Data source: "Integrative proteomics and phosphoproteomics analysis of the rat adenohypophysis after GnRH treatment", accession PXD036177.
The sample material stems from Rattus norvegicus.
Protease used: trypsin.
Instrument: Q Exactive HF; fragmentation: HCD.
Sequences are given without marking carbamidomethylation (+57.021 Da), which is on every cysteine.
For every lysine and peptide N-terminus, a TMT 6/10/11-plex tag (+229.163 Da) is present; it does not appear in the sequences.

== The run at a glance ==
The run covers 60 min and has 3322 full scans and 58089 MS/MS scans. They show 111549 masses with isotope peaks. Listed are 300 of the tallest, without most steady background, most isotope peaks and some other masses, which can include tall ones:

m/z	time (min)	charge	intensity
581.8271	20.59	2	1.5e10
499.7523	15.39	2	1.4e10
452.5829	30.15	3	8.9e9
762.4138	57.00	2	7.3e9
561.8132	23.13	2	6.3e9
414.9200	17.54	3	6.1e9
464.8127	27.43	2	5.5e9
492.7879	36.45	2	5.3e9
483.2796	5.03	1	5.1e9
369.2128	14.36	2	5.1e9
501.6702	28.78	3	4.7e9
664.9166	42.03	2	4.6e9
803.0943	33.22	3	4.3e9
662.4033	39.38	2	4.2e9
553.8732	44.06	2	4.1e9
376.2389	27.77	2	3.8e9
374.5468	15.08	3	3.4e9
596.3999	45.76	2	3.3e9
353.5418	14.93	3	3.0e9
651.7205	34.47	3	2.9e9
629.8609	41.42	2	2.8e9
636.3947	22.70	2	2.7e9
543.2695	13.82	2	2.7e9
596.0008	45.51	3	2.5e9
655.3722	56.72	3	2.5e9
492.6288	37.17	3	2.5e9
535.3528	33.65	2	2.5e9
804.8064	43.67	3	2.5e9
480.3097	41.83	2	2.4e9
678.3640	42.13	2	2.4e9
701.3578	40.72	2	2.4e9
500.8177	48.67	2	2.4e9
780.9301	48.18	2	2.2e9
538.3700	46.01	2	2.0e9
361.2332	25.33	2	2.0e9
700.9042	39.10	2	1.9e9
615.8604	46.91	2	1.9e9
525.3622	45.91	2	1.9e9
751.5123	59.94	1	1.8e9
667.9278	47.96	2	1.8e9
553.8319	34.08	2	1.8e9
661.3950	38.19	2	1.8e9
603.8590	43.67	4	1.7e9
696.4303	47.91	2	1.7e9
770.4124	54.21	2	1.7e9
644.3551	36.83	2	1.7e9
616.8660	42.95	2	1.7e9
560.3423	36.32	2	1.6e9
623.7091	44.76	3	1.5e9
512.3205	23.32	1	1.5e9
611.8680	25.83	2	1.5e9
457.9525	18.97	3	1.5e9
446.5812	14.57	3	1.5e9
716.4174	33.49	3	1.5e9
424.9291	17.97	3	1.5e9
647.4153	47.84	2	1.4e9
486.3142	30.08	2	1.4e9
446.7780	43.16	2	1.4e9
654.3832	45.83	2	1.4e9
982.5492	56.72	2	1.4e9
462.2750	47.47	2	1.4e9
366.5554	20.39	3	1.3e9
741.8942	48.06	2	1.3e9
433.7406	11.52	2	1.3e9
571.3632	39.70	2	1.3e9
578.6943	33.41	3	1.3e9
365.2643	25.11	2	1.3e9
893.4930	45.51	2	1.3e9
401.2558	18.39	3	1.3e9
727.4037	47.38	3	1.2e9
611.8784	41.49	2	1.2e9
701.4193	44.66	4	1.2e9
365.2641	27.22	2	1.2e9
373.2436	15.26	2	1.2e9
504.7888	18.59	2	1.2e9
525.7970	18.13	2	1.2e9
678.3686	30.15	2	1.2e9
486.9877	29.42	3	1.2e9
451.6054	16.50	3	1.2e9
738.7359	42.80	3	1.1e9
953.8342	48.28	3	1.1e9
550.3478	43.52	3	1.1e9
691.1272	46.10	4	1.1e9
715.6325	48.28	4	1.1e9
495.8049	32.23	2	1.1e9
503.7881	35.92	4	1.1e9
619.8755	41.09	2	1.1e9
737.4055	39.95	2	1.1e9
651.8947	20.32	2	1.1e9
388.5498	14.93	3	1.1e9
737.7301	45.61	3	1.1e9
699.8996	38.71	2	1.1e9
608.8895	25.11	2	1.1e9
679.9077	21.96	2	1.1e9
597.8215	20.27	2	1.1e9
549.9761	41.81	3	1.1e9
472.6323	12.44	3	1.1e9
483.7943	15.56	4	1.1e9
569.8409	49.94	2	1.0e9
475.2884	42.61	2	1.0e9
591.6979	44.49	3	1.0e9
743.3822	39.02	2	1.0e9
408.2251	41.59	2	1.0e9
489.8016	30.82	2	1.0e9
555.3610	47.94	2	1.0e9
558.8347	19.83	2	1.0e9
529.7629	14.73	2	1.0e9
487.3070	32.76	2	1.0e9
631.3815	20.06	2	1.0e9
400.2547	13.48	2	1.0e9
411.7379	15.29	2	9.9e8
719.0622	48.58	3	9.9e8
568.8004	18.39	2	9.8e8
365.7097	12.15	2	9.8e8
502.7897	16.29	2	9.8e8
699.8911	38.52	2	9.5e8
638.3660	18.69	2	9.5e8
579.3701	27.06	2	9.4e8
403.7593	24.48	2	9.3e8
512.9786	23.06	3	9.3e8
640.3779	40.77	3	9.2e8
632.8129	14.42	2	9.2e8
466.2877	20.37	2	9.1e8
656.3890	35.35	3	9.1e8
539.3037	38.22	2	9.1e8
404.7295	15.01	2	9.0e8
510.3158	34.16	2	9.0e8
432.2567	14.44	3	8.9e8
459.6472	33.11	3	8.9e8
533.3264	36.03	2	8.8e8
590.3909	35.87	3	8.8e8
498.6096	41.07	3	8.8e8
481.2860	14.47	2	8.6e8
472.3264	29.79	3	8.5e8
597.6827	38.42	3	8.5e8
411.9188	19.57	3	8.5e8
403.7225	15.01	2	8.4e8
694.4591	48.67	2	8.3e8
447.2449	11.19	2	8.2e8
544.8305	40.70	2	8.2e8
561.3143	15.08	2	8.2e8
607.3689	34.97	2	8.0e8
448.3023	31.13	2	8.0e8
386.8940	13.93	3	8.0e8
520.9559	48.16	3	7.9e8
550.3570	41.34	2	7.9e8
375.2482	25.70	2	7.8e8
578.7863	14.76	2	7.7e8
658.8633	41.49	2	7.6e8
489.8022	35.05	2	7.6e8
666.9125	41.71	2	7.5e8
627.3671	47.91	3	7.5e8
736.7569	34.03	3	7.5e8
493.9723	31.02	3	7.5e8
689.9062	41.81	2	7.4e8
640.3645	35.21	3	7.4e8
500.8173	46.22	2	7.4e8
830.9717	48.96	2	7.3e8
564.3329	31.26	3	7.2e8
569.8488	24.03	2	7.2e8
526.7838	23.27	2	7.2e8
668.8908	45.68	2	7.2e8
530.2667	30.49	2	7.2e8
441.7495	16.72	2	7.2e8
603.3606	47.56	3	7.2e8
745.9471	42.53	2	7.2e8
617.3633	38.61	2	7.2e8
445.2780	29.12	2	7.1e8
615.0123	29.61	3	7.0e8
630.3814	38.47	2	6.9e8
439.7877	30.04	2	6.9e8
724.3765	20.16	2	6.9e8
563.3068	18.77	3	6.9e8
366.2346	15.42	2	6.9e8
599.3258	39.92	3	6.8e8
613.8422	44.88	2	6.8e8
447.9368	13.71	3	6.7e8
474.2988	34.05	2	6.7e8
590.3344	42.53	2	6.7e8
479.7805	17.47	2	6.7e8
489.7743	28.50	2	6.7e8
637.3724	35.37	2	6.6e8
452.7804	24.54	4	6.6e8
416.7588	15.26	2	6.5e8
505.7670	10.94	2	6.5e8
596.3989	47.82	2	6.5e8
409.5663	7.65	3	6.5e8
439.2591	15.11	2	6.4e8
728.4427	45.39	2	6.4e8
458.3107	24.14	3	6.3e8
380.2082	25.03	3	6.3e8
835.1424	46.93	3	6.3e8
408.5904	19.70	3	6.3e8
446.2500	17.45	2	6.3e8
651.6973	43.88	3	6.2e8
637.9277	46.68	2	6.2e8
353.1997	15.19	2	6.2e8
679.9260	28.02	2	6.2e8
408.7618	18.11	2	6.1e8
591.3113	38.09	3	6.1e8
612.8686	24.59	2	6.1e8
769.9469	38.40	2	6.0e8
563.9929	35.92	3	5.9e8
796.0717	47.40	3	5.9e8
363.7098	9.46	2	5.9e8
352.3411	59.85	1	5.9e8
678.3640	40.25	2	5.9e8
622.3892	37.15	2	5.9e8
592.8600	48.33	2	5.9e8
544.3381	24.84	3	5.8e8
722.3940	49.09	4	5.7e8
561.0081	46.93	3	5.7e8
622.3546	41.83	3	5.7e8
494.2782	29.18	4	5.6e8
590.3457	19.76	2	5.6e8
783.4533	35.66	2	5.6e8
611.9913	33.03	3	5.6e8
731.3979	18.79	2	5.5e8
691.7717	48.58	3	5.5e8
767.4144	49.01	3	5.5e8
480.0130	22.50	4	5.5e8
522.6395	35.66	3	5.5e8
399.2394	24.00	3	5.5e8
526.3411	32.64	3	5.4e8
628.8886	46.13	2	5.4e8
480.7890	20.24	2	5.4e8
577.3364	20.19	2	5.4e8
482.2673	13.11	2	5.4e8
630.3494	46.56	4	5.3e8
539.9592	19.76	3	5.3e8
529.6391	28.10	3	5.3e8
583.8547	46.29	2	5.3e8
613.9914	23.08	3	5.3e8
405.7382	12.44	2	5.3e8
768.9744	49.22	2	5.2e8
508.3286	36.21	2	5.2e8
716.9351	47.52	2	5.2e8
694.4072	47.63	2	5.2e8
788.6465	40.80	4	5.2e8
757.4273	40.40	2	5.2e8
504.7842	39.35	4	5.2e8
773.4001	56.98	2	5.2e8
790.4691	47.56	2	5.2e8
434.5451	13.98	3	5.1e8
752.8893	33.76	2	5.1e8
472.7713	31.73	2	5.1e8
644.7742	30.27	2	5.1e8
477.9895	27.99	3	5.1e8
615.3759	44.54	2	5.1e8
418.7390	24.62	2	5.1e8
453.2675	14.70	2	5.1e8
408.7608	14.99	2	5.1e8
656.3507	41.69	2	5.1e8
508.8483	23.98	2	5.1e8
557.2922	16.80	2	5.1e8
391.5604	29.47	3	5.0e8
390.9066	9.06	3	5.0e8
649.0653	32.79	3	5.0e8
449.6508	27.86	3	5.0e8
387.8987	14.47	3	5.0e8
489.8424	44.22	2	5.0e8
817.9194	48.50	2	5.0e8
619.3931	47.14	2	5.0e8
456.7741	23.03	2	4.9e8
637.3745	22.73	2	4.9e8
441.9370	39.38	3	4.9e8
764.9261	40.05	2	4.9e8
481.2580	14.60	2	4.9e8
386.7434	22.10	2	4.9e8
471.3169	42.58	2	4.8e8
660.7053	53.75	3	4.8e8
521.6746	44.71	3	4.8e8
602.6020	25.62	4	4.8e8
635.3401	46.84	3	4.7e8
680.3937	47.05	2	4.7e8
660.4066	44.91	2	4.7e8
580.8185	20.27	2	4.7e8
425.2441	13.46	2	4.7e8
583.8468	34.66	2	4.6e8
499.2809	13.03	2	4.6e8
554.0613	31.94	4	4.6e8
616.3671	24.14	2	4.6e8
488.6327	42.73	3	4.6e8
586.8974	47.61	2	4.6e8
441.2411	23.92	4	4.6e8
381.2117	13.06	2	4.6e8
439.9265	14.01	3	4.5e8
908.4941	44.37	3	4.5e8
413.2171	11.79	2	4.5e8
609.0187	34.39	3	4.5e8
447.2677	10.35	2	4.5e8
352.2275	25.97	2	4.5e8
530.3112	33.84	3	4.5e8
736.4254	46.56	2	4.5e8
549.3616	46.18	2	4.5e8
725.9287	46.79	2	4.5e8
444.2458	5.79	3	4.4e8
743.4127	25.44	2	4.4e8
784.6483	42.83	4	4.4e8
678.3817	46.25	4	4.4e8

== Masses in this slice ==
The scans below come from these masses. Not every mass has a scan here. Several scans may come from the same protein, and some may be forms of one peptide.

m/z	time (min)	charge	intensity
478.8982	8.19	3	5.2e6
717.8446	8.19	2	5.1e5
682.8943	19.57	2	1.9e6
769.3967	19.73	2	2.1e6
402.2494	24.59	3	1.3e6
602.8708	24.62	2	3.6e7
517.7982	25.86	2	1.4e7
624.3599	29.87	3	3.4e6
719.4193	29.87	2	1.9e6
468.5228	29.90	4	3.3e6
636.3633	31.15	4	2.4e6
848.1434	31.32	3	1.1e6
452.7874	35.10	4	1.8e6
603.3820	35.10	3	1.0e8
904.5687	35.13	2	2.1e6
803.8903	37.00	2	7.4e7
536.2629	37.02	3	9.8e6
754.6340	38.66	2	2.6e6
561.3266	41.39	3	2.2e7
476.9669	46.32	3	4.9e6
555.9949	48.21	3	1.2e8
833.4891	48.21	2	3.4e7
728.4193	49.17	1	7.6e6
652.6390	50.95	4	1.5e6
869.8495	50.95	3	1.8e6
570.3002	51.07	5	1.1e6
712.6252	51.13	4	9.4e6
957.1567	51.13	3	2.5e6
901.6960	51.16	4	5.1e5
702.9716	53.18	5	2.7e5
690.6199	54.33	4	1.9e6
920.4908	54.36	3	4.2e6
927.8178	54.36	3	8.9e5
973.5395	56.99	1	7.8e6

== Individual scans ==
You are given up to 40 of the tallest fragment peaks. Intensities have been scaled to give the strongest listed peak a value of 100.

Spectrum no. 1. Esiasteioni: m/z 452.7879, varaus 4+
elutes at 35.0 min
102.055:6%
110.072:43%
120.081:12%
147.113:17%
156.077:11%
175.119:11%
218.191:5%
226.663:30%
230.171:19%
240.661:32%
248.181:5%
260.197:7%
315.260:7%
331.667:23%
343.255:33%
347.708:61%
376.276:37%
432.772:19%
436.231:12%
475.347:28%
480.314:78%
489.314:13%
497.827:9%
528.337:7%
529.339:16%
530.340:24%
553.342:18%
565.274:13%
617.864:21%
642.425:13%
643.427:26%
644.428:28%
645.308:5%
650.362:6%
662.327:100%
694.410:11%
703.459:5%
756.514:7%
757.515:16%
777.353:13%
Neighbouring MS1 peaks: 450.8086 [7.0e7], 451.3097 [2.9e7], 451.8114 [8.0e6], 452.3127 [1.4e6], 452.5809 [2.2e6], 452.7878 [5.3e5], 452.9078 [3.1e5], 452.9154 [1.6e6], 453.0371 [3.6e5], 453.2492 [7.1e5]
Proposed peptides:
#1 KYNLQEVVK (confidence 0.99)
Protein: THUMP domain containing 1 (AABR07005588.1, A0ABK0LET2)
Annotated peaks: E immonium (102.06) | intact tag (230.17) | y1 (376.28) | b3^2 (432.77) | y2 (475.35) | b4^2 (489.31) | b5^2 (553.34) | b6^2 (617.86) | y4 (703.46)
Another precursor seems to contribute: LHVDPENFR, 3+, precursor 452.58. Ions: y1 (175.12) | y3 (436.23) | b2 (480.31) | y4 (565.27) | y5 (662.33) | b4 (694.41) | y6 (777.35)

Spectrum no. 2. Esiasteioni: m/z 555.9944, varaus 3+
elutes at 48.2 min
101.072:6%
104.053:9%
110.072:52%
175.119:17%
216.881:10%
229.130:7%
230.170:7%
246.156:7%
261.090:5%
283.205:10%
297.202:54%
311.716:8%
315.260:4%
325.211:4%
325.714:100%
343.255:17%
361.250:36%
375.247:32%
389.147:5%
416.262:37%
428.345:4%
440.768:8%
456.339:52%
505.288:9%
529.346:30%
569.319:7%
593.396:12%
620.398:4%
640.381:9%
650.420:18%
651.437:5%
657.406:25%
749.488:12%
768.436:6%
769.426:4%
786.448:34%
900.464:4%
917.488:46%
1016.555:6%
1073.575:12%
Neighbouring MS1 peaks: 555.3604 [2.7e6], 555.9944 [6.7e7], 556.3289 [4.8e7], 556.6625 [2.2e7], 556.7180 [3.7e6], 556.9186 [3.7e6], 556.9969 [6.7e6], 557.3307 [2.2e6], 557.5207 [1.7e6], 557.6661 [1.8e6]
Proposed peptides:
#1 LLHGVMEQLGIAR (confidence 0.99)
Protein: Neuroendocrine protein 7B2 (Scg5, P27682)
Annotated peaks: Q immonium (101.07) | M immonium (104.05) | H immonium (110.07) | y1 (175.12) | y2-NH3 (229.13) | intact tag (230.17) | y2 (246.16) | int ME (261.09) | b3^2 (297.20) | a1 (315.26) | b4^2 (325.71) | b1 (343.26) | b5^2 (375.25) | int MEQ (389.15) | y4 (416.26) | a2 (428.35) | b6^2 (440.77) | b2 (456.34) | b7^2 (505.29) | y5 (529.35) | b8^2 (569.32) | b3 (593.40) | y6-NH3 (640.38) | b4 (650.42) | y6 (657.41) | b5 (749.49) | y7-H2O (768.44) | y7-NH3 (769.43) | y7 (786.45) | y8-NH3 (900.46) | y8 (917.49) | y9 (1016.56) | y10 (1073.58)

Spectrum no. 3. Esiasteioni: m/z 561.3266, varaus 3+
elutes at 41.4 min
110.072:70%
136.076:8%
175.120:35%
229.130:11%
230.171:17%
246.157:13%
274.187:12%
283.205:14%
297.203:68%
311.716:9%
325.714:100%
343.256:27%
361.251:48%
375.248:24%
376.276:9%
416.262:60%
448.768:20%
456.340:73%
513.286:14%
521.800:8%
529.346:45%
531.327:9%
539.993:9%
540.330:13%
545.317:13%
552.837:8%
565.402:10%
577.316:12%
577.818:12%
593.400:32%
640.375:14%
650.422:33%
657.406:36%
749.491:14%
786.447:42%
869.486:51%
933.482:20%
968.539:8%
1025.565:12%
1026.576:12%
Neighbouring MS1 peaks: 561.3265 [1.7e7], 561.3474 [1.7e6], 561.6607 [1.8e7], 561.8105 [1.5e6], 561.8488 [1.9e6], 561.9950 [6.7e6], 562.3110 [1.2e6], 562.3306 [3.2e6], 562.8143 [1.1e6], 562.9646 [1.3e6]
Relative to scan 2, this peptide measures about 16.00 Da heavier. The peaks in common include that scan's b5, b5^2, y1, y2, y4, y5, y6 and y7. Shifted by that mass, divided by the ion's charge: scan 2's b6^2 to 448.77, b7^2 to 513.29, b8^2 to 577.32, y8 to 933.48.
Proposed peptides:
#1 LLHGVM[+15.9949]EQLGIAR (confidence 0.99)
Protein: Neuroendocrine protein 7B2 (Scg5, P27682)
Annotated peaks: H immonium (110.07) | y1 (175.12) | y2-NH3 (229.13) | intact tag (230.17) | y2 (246.16) | b3^2 (297.20) | b4^2 (325.71) | b1 (343.26) | b5^2 (375.25) | y4 (416.26) | b6^2 (448.77) | b2 (456.34) | b7^2 (513.29) | y5 (529.35) | p-CH4SO^3 (539.99) | p-CH4SO^3 M+1 (540.33) | a3 (565.40) | b8^2 (577.32) | b8^2 M+1 (577.82) | b3 (593.40) | y6-NH3 (640.38) | b4 (650.42) | y6 (657.41) | b5 (749.49) | y7 (786.45) | y8-CH4SO (869.49) | y8 (933.48) | b7 (1025.57) | b7 M+1 (1026.58)

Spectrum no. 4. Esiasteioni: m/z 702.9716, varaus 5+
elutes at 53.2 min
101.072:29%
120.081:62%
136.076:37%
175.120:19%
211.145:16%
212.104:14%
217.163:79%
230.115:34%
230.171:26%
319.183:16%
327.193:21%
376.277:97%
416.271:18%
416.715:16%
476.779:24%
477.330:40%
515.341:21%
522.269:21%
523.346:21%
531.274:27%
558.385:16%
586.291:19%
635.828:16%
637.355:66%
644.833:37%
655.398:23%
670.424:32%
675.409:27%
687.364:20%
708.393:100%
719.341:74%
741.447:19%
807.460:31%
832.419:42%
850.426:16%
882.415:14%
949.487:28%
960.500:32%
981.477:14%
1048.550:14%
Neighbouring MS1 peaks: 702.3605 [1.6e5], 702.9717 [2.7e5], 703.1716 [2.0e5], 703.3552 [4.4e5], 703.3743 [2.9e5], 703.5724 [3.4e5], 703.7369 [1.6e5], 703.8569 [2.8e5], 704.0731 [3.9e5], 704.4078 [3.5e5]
Proposed peptides:
#1 TEDSGLQTQVIAAATQCALSTSQLVACTK (confidence 0.90)
Protein: Talin 1 (Tln1, G3V852)
Annotated peaks: Q immonium (101.07) | intact tag (230.17) | y3^2 (319.18) | y1 (376.28) | y2 (477.33) | y3 (637.36) | y4 (708.39) | b5 (719.34) | y5 (807.46) | b6 (832.42)

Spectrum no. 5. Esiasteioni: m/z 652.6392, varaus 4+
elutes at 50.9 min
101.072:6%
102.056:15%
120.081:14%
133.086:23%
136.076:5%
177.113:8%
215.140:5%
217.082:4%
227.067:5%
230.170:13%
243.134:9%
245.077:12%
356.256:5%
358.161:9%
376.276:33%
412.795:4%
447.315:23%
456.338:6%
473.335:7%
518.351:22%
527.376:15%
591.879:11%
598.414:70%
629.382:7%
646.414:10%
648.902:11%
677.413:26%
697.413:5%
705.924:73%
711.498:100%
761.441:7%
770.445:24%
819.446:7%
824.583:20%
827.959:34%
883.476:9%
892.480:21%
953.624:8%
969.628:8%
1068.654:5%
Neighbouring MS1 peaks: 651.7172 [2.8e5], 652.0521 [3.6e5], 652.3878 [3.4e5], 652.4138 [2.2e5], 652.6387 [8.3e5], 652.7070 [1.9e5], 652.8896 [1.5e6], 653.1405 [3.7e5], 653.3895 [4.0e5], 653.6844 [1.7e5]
Proposed peptides:
#1 LLAALLEDEGGNGRPLLQAAK (confidence 0.99)
Protein: Talin 1 (Tln1, G3V852)
Annotated peaks: Q immonium (101.07) | E immonium (102.06) | int LE-CO (215.14) | int ED-CO (217.08) | int ED-H2O (227.07) | intact tag (230.17) | int LE (243.13) | int ED (245.08) | int LED (358.16) | y1 (376.28) | y2 (447.32) | b2 (456.34) | y3 (518.35) | b3 (527.38) | y9^2 (591.88) | b4 (598.41) | y4-NH3 (629.38) | y4 (646.41) | y10^2 (648.90) | y11^2 (677.41) | y12-NH3^2 (697.41) | y12^2 (705.92) | b5 (711.50) | y13-H2O^2 (761.44) | y13^2 (770.45) | y14-NH3^2 (819.45) | b6 (824.58) | y14^2 (827.96) | y15-H2O^2 (883.48) | y15^2 (892.48) | b7 (953.62) | y7 (969.63) | b8 (1068.65)

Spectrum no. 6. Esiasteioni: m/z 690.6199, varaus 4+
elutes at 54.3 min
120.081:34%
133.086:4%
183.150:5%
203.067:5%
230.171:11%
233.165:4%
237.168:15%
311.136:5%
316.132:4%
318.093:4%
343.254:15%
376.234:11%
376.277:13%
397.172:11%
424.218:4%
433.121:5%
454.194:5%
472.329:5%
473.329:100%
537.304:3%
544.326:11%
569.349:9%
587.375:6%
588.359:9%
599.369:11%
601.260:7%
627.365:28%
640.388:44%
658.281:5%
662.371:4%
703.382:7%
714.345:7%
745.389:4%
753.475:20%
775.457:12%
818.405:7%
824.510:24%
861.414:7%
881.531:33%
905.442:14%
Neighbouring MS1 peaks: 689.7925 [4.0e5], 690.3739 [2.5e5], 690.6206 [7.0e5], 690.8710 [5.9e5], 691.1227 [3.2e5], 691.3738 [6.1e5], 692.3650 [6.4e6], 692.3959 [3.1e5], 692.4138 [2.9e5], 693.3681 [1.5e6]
Proposed peptides:
#1 IPEALAGPPSDFGLFLSDDDPK (confidence 0.99)
Protein: Talin 1 (Tln1, G3V852)
Annotated peaks: F immonium (120.08) | int SD (203.07) | intact tag (230.17) | y2^2 (237.17) | int SDD (318.09) | b1 (343.25) | y1 (376.28) | int PPSD (397.17) | int SDDD (433.12) | y2 (473.33) | b3 (569.35) | y3 (588.36) | int PPSDFG (601.26) | b4 (640.39) | y4 (703.38) | b5 (753.48) | y5 (818.41) | b6 (824.51) | b7 (881.53) | y6 (905.44)

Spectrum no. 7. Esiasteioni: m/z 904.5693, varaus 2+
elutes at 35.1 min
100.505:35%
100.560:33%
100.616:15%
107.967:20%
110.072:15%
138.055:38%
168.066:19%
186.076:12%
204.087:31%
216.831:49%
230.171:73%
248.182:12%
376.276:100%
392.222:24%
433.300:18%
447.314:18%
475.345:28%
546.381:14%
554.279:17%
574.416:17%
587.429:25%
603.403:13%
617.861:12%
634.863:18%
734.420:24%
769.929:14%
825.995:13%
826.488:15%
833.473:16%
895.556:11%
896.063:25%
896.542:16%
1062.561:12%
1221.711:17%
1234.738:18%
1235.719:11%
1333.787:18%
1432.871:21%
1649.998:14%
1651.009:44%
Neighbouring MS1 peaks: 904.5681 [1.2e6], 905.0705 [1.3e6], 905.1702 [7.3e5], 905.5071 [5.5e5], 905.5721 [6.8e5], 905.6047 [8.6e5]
The same neutral mass as scan 1, in a different charge state and at about the same time. Shared peaks include that scan's b6^2, y1 and y2.
Proposed peptides:
#1 KYNLQEVVK (confidence 0.99)
Protein: THUMP domain containing 1 (AABR07005588.1, A0ABK0LET2)
Annotated peaks: intact tag (230.17) | y1 (376.28) | y2 (475.35) | y3 (574.42) | b1 (587.43) | b6^2 (617.86) | p-H2O^2 (895.56) | p-NH3^2 (896.06) | y8 (1221.71) | b6 (1234.74) | b7 (1333.79) | b8 (1432.87)

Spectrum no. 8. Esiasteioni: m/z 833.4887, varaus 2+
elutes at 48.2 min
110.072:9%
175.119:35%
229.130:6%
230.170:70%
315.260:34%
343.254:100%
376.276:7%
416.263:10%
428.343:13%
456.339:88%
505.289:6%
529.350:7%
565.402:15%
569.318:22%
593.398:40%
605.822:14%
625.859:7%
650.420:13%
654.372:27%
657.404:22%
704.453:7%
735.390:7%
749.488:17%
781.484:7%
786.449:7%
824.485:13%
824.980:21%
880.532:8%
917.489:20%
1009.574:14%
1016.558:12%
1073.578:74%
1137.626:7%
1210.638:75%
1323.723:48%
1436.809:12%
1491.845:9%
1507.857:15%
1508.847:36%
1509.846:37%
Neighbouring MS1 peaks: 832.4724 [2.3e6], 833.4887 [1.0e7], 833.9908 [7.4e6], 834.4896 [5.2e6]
Same neutral mass as scan 2, in a different charge state and at about the same time. The peaks in common include scan 2's y1, y4, y5, y6, y7, y8, y9 and y10.
Proposed peptides:
#1 LLHGVMEQLGIAR (confidence 0.99)
Protein: Neuroendocrine protein 7B2 (Scg5, P27682)
Annotated peaks: H immonium (110.07) | y1 (175.12) | y2-NH3 (229.13) | intact tag (230.17) | a1 (315.26) | b1 (343.25) | y4 (416.26) | a2 (428.34) | b2 (456.34) | b7^2 (505.29) | y5 (529.35) | a3 (565.40) | b8^2 (569.32) | b3 (593.40) | y11^2 (605.82) | b9^2 (625.86) | b4 (650.42) | b10^2 (654.37) | y6 (657.40) | b5 (749.49) | y7 (786.45) | p-H2O^2 (824.49) | p-NH3^2 (824.98) | b6 (880.53) | y8 (917.49) | b7 (1009.57) | y9 (1016.56) | y10 (1073.58) | b8 (1137.63) | y11 (1210.64) | y12 (1323.72) | b12 (1491.85)

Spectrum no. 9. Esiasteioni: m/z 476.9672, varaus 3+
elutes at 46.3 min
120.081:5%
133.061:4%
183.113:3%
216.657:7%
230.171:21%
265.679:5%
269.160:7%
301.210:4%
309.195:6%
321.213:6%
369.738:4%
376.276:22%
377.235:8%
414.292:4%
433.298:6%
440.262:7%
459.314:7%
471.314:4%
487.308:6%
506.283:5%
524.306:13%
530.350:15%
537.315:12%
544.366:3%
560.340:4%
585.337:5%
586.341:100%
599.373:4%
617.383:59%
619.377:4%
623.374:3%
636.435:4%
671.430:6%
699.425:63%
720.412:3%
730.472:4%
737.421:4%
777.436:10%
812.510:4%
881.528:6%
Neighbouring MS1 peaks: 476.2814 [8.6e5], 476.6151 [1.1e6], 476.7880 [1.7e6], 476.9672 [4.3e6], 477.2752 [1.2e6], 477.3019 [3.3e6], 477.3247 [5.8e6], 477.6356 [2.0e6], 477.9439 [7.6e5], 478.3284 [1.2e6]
Proposed peptides:
#1 ALGDLISAT[-18.0106]K (confidence 0.90)
Protein: Talin 1 (Tln1, G3V852)
Annotated peaks: intact tag (230.17) | y3^2 (265.68) | b1 (301.21) | y4^2 (309.20) | y1 (376.28) | b2 (414.29) | y2 (459.31) | b3 (471.31) | y3 (530.35) | b4 (586.34) | y4-H2O (599.37) | y4 (617.38) | a5 (671.43) | b5 (699.43) | y5 (730.47) | b6 (812.51) | b7-H2O (881.53)

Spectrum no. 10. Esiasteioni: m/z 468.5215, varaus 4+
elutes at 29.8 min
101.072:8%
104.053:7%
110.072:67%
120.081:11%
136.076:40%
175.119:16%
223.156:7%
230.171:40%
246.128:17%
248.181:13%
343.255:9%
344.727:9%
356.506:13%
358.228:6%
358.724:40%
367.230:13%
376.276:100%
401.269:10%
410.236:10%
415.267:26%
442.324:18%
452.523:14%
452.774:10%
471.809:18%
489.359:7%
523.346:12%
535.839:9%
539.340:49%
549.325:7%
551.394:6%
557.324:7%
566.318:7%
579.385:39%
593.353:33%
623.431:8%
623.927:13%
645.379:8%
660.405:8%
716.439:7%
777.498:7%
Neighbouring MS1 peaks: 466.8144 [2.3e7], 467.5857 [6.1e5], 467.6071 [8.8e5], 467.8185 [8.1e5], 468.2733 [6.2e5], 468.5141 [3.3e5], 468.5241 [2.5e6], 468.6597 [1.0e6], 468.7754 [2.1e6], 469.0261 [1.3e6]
Proposed peptides:
#1 LVHHILQDM[+15.9949]YK (confidence 0.99)
Protein: THUMP domain containing 1 (AABR07005588.1, A0ABK0LET2)
Annotated peaks: Q immonium (101.07) | M immonium (104.05) | H immonium (110.07) | Y immonium (136.08) | intact tag (230.17) | b1 (343.26) | b4^2 (358.72) | y1 (376.28) | b5^2 (415.27) | b2 (442.32) | p-CH4SO^4 (452.52) | p-CH4SO^4 M+1 (452.77) | b6^2 (471.81) | b7^2 (535.84) | y2 (539.34) | b3 (579.39) | b8^2 (593.35) | b4 (716.44)

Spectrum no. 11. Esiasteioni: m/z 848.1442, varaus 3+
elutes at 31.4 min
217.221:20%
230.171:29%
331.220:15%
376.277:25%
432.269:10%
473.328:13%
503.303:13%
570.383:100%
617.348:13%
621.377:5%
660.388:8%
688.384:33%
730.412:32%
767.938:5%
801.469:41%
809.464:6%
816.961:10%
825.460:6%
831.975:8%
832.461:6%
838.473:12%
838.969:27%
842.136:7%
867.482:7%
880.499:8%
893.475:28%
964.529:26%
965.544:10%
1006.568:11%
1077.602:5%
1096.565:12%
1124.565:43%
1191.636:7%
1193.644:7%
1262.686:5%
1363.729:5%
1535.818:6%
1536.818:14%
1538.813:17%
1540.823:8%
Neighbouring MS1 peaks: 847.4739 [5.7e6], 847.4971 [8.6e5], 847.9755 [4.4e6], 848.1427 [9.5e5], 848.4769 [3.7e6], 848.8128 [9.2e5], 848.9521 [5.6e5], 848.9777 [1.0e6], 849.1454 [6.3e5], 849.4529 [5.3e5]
Proposed peptides:
#1 TANKFEGLSQQASTSSAK (confidence 0.90)
Protein: Arf-GAP with SH3 domain, ANK repeat and PH domain-containing protein 1 (Asap1, Q1AAU6)
Annotated peaks: intact tag (230.17) | b1 (331.22) | y1 (376.28) | y4 (621.38) | b8^2 (660.39) | y12-H2O^2 (688.38) | b10^2 (767.94) | y6 (809.46) | b11^2 (831.98) | p-H2O^3 (842.14) | b12^2 (867.48) | y7 (880.50)
Another precursor seems to contribute: TTANAIYCPPK, 2+, precursor 847.47. Ions: b2 (432.27) | y2 (473.33) | b3 (503.30) | y3 (570.38) | b4 (617.35) | y4 (730.41) | b6 (801.47) | y5 (893.48) | b7 (964.53) | y6 (1006.57) | y7 (1077.60) | b8 (1124.57) | y8 (1191.64) | y9 (1262.69) | y10 (1363.73)

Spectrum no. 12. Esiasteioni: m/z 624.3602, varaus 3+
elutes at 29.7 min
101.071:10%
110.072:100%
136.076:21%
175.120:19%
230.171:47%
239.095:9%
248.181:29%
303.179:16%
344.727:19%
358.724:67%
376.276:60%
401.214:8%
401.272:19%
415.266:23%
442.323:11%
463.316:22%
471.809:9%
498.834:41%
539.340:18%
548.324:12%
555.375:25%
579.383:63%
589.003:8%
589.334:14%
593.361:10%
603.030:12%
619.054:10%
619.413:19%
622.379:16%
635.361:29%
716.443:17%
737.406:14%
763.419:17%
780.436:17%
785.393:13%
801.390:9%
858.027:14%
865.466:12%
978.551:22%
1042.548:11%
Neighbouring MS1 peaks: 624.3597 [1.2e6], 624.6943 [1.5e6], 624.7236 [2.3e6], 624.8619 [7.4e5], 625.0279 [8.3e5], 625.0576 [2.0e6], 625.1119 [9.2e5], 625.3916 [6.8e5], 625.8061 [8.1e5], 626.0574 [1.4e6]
Same neutral mass as scan 10, at another charge and at about the same time. The peaks in common include that scan's b2, b3, b4, b4^2, b5^2, b6^2, y1 and y2.
Proposed peptides:
#1 LVHHILQDM[+15.9949]YK (confidence 0.99)
Protein: THUMP domain containing 1 (AABR07005588.1, A0ABK0LET2)
Annotated peaks: Q immonium (101.07) | H immonium (110.07) | Y immonium (136.08) | intact tag (230.17) | b4^2 (358.72) | y1 (376.28) | b5^2 (415.27) | b2 (442.32) | b6^2 (471.81) | y2 (539.34) | b3 (579.38) | p-CH4SO^3 (603.03) | y3-CH4SO (622.38) | b4 (716.44) | y4-CH4SO (737.41) | y5-CH4SO (865.47) | y6-CH4SO (978.55) | y6 (1042.55)

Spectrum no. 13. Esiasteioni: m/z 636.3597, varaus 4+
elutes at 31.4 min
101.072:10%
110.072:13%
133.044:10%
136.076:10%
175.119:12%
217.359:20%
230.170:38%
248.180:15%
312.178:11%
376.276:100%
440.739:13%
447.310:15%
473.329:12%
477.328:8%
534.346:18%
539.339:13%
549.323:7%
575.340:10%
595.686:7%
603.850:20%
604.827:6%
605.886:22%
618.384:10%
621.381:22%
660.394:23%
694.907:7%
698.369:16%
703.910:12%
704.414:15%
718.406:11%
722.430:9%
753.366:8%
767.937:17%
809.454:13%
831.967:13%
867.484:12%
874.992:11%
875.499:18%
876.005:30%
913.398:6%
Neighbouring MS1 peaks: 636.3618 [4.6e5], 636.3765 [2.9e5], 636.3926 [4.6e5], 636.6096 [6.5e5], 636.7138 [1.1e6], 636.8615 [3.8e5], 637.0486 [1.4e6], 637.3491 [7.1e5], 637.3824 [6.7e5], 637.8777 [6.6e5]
The same neutral mass as scan 11, in a different charge state and at about the same time. Shared peaks include scan 11's b8^2, b10^2, b11^2, b12^2, y1, y4 and y6.
Proposed peptides:
#1 TANKFEGLSQQASTSSAK (confidence 0.99)
Protein: Arf-GAP with SH3 domain, ANK repeat and PH domain-containing protein 1 (Asap1, Q1AAU6)
Annotated peaks: Q immonium (101.07) | intact tag (230.17) | y1 (376.28) | y2 (447.31) | y3 (534.35) | b6^2 (575.34) | b7^2 (603.85) | y4 (621.38) | b8^2 (660.39) | b9-H2O^2 (694.91) | b9^2 (703.91) | y5-H2O (704.41) | y5 (722.43) | b10^2 (767.94) | y6 (809.45) | b11^2 (831.97) | b12^2 (867.48)

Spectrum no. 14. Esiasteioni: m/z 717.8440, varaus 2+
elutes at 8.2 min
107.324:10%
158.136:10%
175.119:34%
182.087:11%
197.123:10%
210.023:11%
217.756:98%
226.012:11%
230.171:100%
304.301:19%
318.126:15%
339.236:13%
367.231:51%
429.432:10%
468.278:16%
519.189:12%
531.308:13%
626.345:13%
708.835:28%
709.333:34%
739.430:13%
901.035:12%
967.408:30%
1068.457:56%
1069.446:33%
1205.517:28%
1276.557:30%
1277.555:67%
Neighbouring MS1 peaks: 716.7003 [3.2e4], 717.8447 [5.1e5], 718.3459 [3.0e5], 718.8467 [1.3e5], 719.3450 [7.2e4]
Proposed peptides:
#1 HTSALCNSCR (confidence 0.99)
Protein: Talin 1 (Tln1, G3V852)
Annotated peaks: y1 (175.12) | intact tag (230.17) | y2-NH3 (318.13) | a1 (339.24) | b1 (367.23) | b2 (468.28) | b4 (626.35) | p-H2O^2 (708.84) | p-NH3^2 (709.33) | b5 (739.43) | y8 (967.41) | y9 (1068.46)

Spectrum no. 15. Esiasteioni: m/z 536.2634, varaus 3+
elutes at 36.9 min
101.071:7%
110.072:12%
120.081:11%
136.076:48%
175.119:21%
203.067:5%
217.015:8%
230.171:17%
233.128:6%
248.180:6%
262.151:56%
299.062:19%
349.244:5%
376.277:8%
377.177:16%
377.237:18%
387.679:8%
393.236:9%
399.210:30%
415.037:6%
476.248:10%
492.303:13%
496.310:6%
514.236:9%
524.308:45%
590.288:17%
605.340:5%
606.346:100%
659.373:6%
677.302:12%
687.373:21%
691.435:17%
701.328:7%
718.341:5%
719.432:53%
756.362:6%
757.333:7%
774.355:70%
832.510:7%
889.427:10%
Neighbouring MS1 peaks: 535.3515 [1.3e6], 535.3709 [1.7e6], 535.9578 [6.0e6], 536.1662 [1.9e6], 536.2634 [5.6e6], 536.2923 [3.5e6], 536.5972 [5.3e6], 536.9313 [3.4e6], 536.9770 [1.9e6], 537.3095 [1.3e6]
Proposed peptides:
#1 FFYSDQNVDSR (confidence 0.99)
Protein: Talin 1 (Tln1, G3V852)
Annotated peaks: Q immonium (101.07) | F immonium (120.08) | Y immonium (136.08) | y1 (175.12) | int SD (203.07) | intact tag (230.17) | y2 (262.15) | a1 (349.24) | y3 (377.18) | b1 (377.24) | y4 (476.25) | a2 (496.31) | b2 (524.31) | y5 (590.29) | a3 (659.37) | b3 (687.37) | y6-NH3 (701.33) | y6 (718.34) | b5 (889.43)
Another precursor seems to contribute: YVNLLPYDHSR, 3+, precursor 535.96. Ions: y3 (399.21) | b2 (492.30) | y4 (514.24) | b3 (606.35) | y5 (677.30) | b4 (719.43) | y6 (774.36) | b5 (832.51)

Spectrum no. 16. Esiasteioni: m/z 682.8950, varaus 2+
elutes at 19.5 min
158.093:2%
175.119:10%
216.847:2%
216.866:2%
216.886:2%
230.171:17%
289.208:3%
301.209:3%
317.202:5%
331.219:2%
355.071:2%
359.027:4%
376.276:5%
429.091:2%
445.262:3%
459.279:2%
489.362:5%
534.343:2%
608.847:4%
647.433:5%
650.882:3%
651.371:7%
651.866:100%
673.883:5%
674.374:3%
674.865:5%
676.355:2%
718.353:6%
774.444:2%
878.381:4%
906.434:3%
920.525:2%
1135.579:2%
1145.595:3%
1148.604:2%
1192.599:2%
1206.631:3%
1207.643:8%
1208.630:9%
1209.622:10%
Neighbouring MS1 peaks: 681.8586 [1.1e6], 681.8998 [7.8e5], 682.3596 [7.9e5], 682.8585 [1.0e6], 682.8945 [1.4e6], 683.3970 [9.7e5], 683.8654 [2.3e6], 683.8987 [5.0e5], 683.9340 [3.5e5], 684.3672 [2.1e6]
Proposed peptides:
#1 SQASDLSAK (confidence 0.90)
Protein: Arf-GAP with SH3 domain, ANK repeat and PH domain-containing protein 1 (Asap1, Q1AAU6)
Annotated peaks: intact tag (230.17) | a1 (289.21) | b1 (317.20) | y1 (376.28) | b2 (445.26) | y3 (534.34) | y4 (647.43) | p-H2O^2 (673.88) | p-NH3^2 (674.37) | b5 (718.35) | y7 (920.53)

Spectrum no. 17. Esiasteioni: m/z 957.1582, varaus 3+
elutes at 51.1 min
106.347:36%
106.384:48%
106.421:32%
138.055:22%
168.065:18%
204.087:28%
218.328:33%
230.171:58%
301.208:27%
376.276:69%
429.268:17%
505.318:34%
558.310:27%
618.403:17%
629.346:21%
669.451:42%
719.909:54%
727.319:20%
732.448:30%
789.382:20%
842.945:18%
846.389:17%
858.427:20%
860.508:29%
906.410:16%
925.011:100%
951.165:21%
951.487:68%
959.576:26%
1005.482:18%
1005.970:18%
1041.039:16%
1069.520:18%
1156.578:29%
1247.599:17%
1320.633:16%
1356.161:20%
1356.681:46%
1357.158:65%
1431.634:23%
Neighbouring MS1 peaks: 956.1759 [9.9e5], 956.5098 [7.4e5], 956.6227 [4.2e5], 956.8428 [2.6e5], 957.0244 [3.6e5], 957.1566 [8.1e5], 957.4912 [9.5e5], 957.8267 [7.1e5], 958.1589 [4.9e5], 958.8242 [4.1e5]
Proposed peptides: unidentified

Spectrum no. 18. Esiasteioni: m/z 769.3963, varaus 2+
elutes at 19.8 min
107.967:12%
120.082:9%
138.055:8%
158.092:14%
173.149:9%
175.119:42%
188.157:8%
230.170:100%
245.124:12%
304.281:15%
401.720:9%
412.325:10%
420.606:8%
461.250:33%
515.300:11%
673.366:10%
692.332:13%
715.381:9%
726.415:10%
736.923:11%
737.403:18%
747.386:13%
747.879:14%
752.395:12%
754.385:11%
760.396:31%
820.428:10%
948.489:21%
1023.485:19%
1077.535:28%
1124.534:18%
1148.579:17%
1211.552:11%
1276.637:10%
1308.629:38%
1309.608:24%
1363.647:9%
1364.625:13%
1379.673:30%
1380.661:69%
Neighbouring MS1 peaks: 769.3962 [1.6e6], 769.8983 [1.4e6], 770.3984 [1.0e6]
Proposed peptides:
#1 PSTGTFQEAQSR (confidence 0.99)
Protein: Talin 1 (Tln1, G3V852)
Annotated peaks: F immonium (120.08) | y1-NH3 (158.09) | y1 (175.12) | intact tag (230.17) | y2-NH3 (245.12) | y4 (461.25) | b3 (515.30) | b5 (673.37) | p-H2O^2 (760.40) | b6 (820.43) | b7 (948.49) | y9 (1023.49) | b8 (1077.54) | y10 (1124.53) | b9 (1148.58) | y11 (1211.55) | b10 (1276.64) | b11 (1363.65)

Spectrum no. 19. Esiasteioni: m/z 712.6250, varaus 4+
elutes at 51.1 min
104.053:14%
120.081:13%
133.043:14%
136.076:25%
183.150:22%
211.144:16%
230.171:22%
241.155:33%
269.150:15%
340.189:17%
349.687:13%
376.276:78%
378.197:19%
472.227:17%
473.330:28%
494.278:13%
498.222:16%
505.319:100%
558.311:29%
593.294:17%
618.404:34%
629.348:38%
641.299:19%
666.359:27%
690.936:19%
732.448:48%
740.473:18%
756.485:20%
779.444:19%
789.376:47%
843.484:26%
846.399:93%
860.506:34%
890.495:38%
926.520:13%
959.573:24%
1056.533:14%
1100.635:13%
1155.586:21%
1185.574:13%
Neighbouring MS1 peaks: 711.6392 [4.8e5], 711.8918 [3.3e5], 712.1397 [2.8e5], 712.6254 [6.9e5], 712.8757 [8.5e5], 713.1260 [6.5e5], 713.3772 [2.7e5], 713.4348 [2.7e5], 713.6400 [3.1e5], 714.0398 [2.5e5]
Proposed peptides:
#1 AQEACGPLEMDSALSVVQNLEK (confidence 0.99)
Protein: Talin 1 (Tln1, G3V852)
Annotated peaks: M immonium (104.05) | C(cam) immonium (133.04) | int PL-CO (183.15) | int PL (211.14) | intact tag (230.17) | int PLE (340.19) | y1 (376.28) | y2 (505.32) | b3 (558.31) | y3 (618.40) | b4 (629.35) | y4 (732.45) | b5 (789.38) | y5-NH3 (843.48) | b6 (846.40) | y5 (860.51) | y6 (959.57) | b8 (1056.53) | b9 (1185.57)

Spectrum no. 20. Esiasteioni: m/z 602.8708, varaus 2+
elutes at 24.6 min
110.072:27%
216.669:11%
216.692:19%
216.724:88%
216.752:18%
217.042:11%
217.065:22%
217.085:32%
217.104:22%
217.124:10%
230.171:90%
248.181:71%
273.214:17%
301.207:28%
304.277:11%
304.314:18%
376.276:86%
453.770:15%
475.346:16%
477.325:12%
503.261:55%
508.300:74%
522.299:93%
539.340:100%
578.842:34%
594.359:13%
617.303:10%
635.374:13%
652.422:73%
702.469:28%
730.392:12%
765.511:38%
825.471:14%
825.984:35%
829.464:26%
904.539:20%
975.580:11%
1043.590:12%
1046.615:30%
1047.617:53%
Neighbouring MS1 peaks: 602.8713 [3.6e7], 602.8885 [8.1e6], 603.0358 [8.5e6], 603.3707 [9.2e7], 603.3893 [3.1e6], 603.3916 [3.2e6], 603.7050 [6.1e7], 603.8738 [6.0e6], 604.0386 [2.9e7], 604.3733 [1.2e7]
Proposed peptides:
#1 ASDNLVK (confidence 0.99)
Protein: Talin 1 (Tln1, G3V852)
Annotated peaks: intact tag (230.17) | a1 (273.21) | b1 (301.21) | y1 (376.28) | y2 (475.35) | b3 (503.26) | p-NH3^2 (594.36) | b4 (617.30) | y4 (702.47) | b5 (730.39) | b6 (829.46) | y6 (904.54)

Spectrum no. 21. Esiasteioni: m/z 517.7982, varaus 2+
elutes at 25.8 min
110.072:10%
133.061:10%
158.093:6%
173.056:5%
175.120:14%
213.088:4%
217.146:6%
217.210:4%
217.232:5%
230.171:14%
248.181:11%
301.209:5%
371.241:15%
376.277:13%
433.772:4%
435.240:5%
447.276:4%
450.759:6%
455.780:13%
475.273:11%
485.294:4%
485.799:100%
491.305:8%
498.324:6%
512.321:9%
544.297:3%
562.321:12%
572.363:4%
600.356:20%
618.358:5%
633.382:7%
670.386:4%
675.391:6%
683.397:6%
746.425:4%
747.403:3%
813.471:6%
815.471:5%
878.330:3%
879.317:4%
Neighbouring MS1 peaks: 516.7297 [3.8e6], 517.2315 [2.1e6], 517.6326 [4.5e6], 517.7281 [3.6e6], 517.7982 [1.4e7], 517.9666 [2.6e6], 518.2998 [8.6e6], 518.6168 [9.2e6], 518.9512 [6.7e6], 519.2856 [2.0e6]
Proposed peptides:
#1 AIADM[+15.9949]LR (confidence 0.90)
Protein: Talin 1 (Tln1, G3V852)
Annotated peaks: y1-NH3 (158.09) | y1 (175.12) | intact tag (230.17) | b1 (301.21) | y3-CH4SO (371.24) | y3 (435.24) | p-CH4SO^2 (485.80) | a4 (572.36) | b4 (600.36) | b5-CH4SO (683.40)

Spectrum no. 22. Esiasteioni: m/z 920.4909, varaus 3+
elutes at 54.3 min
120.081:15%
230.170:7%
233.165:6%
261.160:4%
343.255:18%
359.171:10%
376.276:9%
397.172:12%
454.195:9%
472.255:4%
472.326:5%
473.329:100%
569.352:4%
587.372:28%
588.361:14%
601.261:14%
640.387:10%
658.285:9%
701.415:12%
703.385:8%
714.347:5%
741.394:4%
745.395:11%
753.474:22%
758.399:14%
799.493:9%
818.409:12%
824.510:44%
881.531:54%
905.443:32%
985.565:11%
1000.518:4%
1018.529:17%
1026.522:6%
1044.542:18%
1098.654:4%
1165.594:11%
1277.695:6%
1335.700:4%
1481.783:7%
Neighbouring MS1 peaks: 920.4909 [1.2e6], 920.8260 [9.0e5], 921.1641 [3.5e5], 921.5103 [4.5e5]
Same neutral mass as scan 6, in a different charge state and at about the same time. Shared peaks include scan 6's b6, b7, y1, y2, y3, y4, y5 and y6.
Proposed peptides:
#1 IPEALAGPPSDFGLFLSDDDPK (confidence 0.99)
Protein: Talin 1 (Tln1, G3V852)
Annotated peaks: F immonium (120.08) | intact tag (230.17) | int LF-CO (233.17) | int LF (261.16) | b1 (343.26) | y1 (376.28) | int PPSD (397.17) | y2 (473.33) | b3 (569.35) | y3 (588.36) | int PPSDFG (601.26) | b4 (640.39) | y4 (703.39) | b5 (753.47) | y5 (818.41) | b6 (824.51) | b7 (881.53) | y6 (905.44) | y7-H2O (1000.52) | y7 (1018.53) | y8 (1165.59) | b11 (1277.70) | y10 (1335.70) | b13 (1481.78)
Another precursor seems to contribute: IEGSEPTTPFNLFIGNLNPNK, 3+, precursor 920.84. Ions: y3 (587.37) | y4 (701.42) | b5 (745.40) | y7 (985.57) | b8 (1044.54) | y8 (1098.65)

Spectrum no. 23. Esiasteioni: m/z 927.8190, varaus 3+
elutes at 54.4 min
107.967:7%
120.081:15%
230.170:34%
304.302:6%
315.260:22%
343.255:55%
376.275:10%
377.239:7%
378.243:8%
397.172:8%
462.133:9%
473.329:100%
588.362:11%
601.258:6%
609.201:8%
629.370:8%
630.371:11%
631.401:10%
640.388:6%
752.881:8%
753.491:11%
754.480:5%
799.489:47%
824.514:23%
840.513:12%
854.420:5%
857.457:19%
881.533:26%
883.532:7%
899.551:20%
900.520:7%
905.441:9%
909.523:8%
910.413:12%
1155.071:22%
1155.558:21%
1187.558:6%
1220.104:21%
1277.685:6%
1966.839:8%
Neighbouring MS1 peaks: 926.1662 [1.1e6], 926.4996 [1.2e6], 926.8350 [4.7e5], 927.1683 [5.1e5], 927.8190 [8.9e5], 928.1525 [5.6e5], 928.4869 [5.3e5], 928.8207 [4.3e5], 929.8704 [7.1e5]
Proposed peptides: no confident match

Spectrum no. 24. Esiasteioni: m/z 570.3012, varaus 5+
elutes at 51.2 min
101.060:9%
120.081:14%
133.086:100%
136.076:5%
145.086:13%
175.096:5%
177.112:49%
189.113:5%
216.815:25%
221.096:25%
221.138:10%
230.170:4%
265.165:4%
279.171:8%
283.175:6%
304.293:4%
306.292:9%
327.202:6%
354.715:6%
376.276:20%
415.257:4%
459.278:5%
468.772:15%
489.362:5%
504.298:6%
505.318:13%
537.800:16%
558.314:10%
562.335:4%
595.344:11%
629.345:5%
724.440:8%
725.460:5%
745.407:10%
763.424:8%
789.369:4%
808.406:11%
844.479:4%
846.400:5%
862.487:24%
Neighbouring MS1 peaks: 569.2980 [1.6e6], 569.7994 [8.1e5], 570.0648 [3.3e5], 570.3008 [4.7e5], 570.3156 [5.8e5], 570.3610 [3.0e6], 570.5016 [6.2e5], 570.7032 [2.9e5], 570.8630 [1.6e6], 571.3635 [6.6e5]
Same neutral mass as scan 19, at another charge and at about the same time. The peaks in common include that scan's b3, b4, b5, b6, y1 and y2.
Proposed peptides:
#1 AQEACGPLEMDSALSVVQNLEK (confidence 0.90)
Protein: Talin 1 (Tln1, G3V852)
Annotated peaks: intact tag (230.17) | y1 (376.28) | y2 (505.32) | b3 (558.31) | b4 (629.35) | b5 (789.37) | b6 (846.40)

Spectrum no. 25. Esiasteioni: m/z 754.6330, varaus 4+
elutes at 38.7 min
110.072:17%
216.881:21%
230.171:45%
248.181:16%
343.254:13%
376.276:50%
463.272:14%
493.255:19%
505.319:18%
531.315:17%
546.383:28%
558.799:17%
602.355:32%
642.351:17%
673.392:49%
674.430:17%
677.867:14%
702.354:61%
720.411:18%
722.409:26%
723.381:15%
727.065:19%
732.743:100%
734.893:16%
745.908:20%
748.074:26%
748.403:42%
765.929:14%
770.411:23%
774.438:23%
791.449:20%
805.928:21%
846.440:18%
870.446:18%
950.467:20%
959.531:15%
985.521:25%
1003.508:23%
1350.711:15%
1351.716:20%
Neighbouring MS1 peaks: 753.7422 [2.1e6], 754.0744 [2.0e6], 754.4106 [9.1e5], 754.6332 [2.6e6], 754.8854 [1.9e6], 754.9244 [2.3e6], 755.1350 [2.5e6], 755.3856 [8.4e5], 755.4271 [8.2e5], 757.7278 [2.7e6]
Proposed peptides:
#1 MVAAATN[+0.9840]NLCEAANAAVQGHASQEK (confidence 0.55)
#2 MVAAATNN[+0.9840]LCEAANAAVQGHASQEK (confidence 0.45)
Protein: Talin 1 (Tln1, G3V852)
Annotated peaks under the best match: H immonium (110.07) | intact tag (230.17) | y1 (376.28) | y2 (505.32) | b3 (531.32) | b4 (602.36) | y10^2 (642.35) | b5 (673.39) | y11^2 (677.87) | y4 (720.41) | y12^2 (734.89) | y13^2 (770.41) | b6 (774.44) | y5 (791.45) | y14^2 (805.93) | y15^2 (870.45) | y16^2 (950.47) | y7 (985.52) | b8 (1003.51)

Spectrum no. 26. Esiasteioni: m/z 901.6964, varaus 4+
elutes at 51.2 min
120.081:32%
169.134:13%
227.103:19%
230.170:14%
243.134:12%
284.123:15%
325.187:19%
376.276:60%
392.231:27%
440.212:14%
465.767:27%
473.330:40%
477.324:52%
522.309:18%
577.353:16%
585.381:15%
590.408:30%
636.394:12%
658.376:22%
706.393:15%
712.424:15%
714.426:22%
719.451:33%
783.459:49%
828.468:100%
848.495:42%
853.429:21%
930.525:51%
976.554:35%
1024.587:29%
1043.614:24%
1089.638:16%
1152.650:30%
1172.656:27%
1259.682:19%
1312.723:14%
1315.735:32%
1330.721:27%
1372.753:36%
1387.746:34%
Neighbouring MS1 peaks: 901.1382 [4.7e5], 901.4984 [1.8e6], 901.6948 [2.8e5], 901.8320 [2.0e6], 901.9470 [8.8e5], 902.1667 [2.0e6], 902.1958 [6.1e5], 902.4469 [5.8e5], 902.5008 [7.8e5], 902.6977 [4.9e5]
Proposed peptides:
#1 ELLENPVQPINDMSYFGCLDSVM[+15.9949]ENSK (confidence 0.90)
Protein: Talin 1 (Tln1, G3V852)
Annotated peaks: F immonium (120.08) | intact tag (230.17) | int PVQ (325.19) | y1 (376.28) | int ENPV (440.21) | y3 (577.35) | b3 (585.38) | y4 (706.39) | b4 (714.43) | b5 (828.47) | y5 (853.43) | b7 (1024.59) | b8 (1152.65)
Another precursor seems to contribute: GPLSQAFLESAGPELQEELTK, 3+, precursor 901.50. Ions: y2 (477.32) | y3 (590.41) | b5 (712.42) | y4 (719.45) | b6 (783.46) | y5 (848.50) | b7 (930.53) | y6 (976.55) | b8 (1043.61) | y7 (1089.64) | b9 (1172.66) | b10 (1259.68) | y9 (1315.74) | b11 (1330.72) | y10 (1372.75) | b12 (1387.75)

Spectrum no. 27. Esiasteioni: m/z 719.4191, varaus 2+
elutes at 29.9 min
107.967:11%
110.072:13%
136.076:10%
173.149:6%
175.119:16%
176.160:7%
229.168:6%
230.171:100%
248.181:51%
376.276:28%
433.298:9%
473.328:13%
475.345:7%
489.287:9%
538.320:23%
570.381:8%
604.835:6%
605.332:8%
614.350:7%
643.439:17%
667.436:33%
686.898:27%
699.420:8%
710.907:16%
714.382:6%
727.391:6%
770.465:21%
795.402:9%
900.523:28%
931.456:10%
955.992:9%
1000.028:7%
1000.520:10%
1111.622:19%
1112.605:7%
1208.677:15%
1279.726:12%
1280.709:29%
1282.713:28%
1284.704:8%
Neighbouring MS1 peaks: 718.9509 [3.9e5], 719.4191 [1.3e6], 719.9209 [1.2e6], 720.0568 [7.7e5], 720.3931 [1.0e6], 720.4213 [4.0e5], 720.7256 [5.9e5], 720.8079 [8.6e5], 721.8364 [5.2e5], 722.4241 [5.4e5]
Proposed peptides:
#1 PPNPCPLGK (confidence 0.99)
Protein: Neuroendocrine protein 7B2 (Scg5, P27682)
Annotated peaks: intact tag (230.17) | y1 (376.28) | y2 (433.30) | b3 (538.32) | y4 (643.44) | p-NH3^2 (710.91) | b5 (795.40) | y6 (900.52) | y8 (1111.62)

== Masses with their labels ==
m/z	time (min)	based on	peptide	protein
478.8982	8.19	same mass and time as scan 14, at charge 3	HTSALCNSCR	Tln1
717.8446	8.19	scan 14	HTSALCNSCR	Tln1
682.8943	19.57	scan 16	SQASDLSAK	Asap1
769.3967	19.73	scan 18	PSTGTFQEAQSR	Tln1
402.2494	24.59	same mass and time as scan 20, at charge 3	ASDNLVK	Tln1
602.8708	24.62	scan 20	ASDNLVK	Tln1
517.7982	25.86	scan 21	AIADM[+15.9949]LR	Tln1
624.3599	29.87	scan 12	LVHHILQDM[+15.9949]YK	THUMP domain containing 1 (A0ABK0LET2)
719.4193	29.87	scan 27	PPNPCPLGK	Scg5
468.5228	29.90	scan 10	LVHHILQDM[+15.9949]YK	THUMP domain containing 1 (A0ABK0LET2)
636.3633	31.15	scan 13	TANKFEGLSQQASTSSAK	Asap1
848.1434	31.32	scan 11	TANKFEGLSQQASTSSAK	Asap1
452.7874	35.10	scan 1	KYNLQEVVK	THUMP domain containing 1 (A0ABK0LET2)
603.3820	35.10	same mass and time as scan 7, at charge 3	KYNLQEVVK	THUMP domain containing 1 (A0ABK0LET2)
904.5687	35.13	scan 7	KYNLQEVVK	THUMP domain containing 1 (A0ABK0LET2)
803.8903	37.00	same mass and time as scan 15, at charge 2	FFYSDQNVDSR	Tln1
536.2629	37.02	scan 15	FFYSDQNVDSR	Tln1
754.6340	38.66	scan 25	MVAAATN[+0.9840]NLCEAANAAVQGHASQEK (site uncertain)	Tln1
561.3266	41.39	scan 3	LLHGVM[+15.9949]EQLGIAR	Scg5
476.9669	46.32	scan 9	ALGDLISAT[-18.0106]K	Tln1
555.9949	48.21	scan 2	LLHGVMEQLGIAR	Scg5
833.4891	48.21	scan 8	LLHGVMEQLGIAR	Scg5
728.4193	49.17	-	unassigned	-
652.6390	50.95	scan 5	LLAALLEDEGGNGRPLLQAAK	Tln1
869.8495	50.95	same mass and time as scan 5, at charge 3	LLAALLEDEGGNGRPLLQAAK	Tln1
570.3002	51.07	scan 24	AQEACGPLEMDSALSVVQNLEK	Tln1
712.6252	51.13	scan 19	AQEACGPLEMDSALSVVQNLEK	Tln1
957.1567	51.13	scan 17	unassigned	-
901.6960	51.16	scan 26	ELLENPVQPINDMSYFGCLDSVM[+15.9949]ENSK	Tln1
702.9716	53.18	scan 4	TEDSGLQTQVIAAATQCALSTSQLVACTK	Tln1
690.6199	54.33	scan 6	IPEALAGPPSDFGLFLSDDDPK	Tln1
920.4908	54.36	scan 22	IPEALAGPPSDFGLFLSDDDPK	Tln1
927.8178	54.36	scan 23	unassigned	-
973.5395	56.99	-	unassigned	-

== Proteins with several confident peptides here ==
- Scans 1, 7, 10 and 12: 2 peptides of THUMP domain containing 1 (AABR07005588.1, A0ABK0LET2). These scans cover residues 140-150 and 261-269 of its 354 residues.
- Scans 2, 3, 8 and 27: 2 peptides of Neuroendocrine protein 7B2 (Scg5, P27682). These scans cover residues 41-53 and 114-122 of its 210 residues.
- Scans 4, 5, 6, 9, 14, 15, 18, 19, 20, 21, 22, 24, 25 and 26: 12 peptides of Talin 1 (Tln1, G3V852). These scans cover residues 36-57, 197-207, 642-662, 742-770, 1090-1111, 1279-1290, 1424-1450, 1550-1559, 2139-2148, 2260-2266, 2448-2472 and 2515-2521 of its 2590 residues.
- Scans 11, 13 and 16: 2 peptides of Arf-GAP with SH3 domain, ANK repeat and PH domain-containing protein 1 (Asap1, Q1AAU6). These scans cover residues 881-898 and 1017-1025 of its 1144 residues.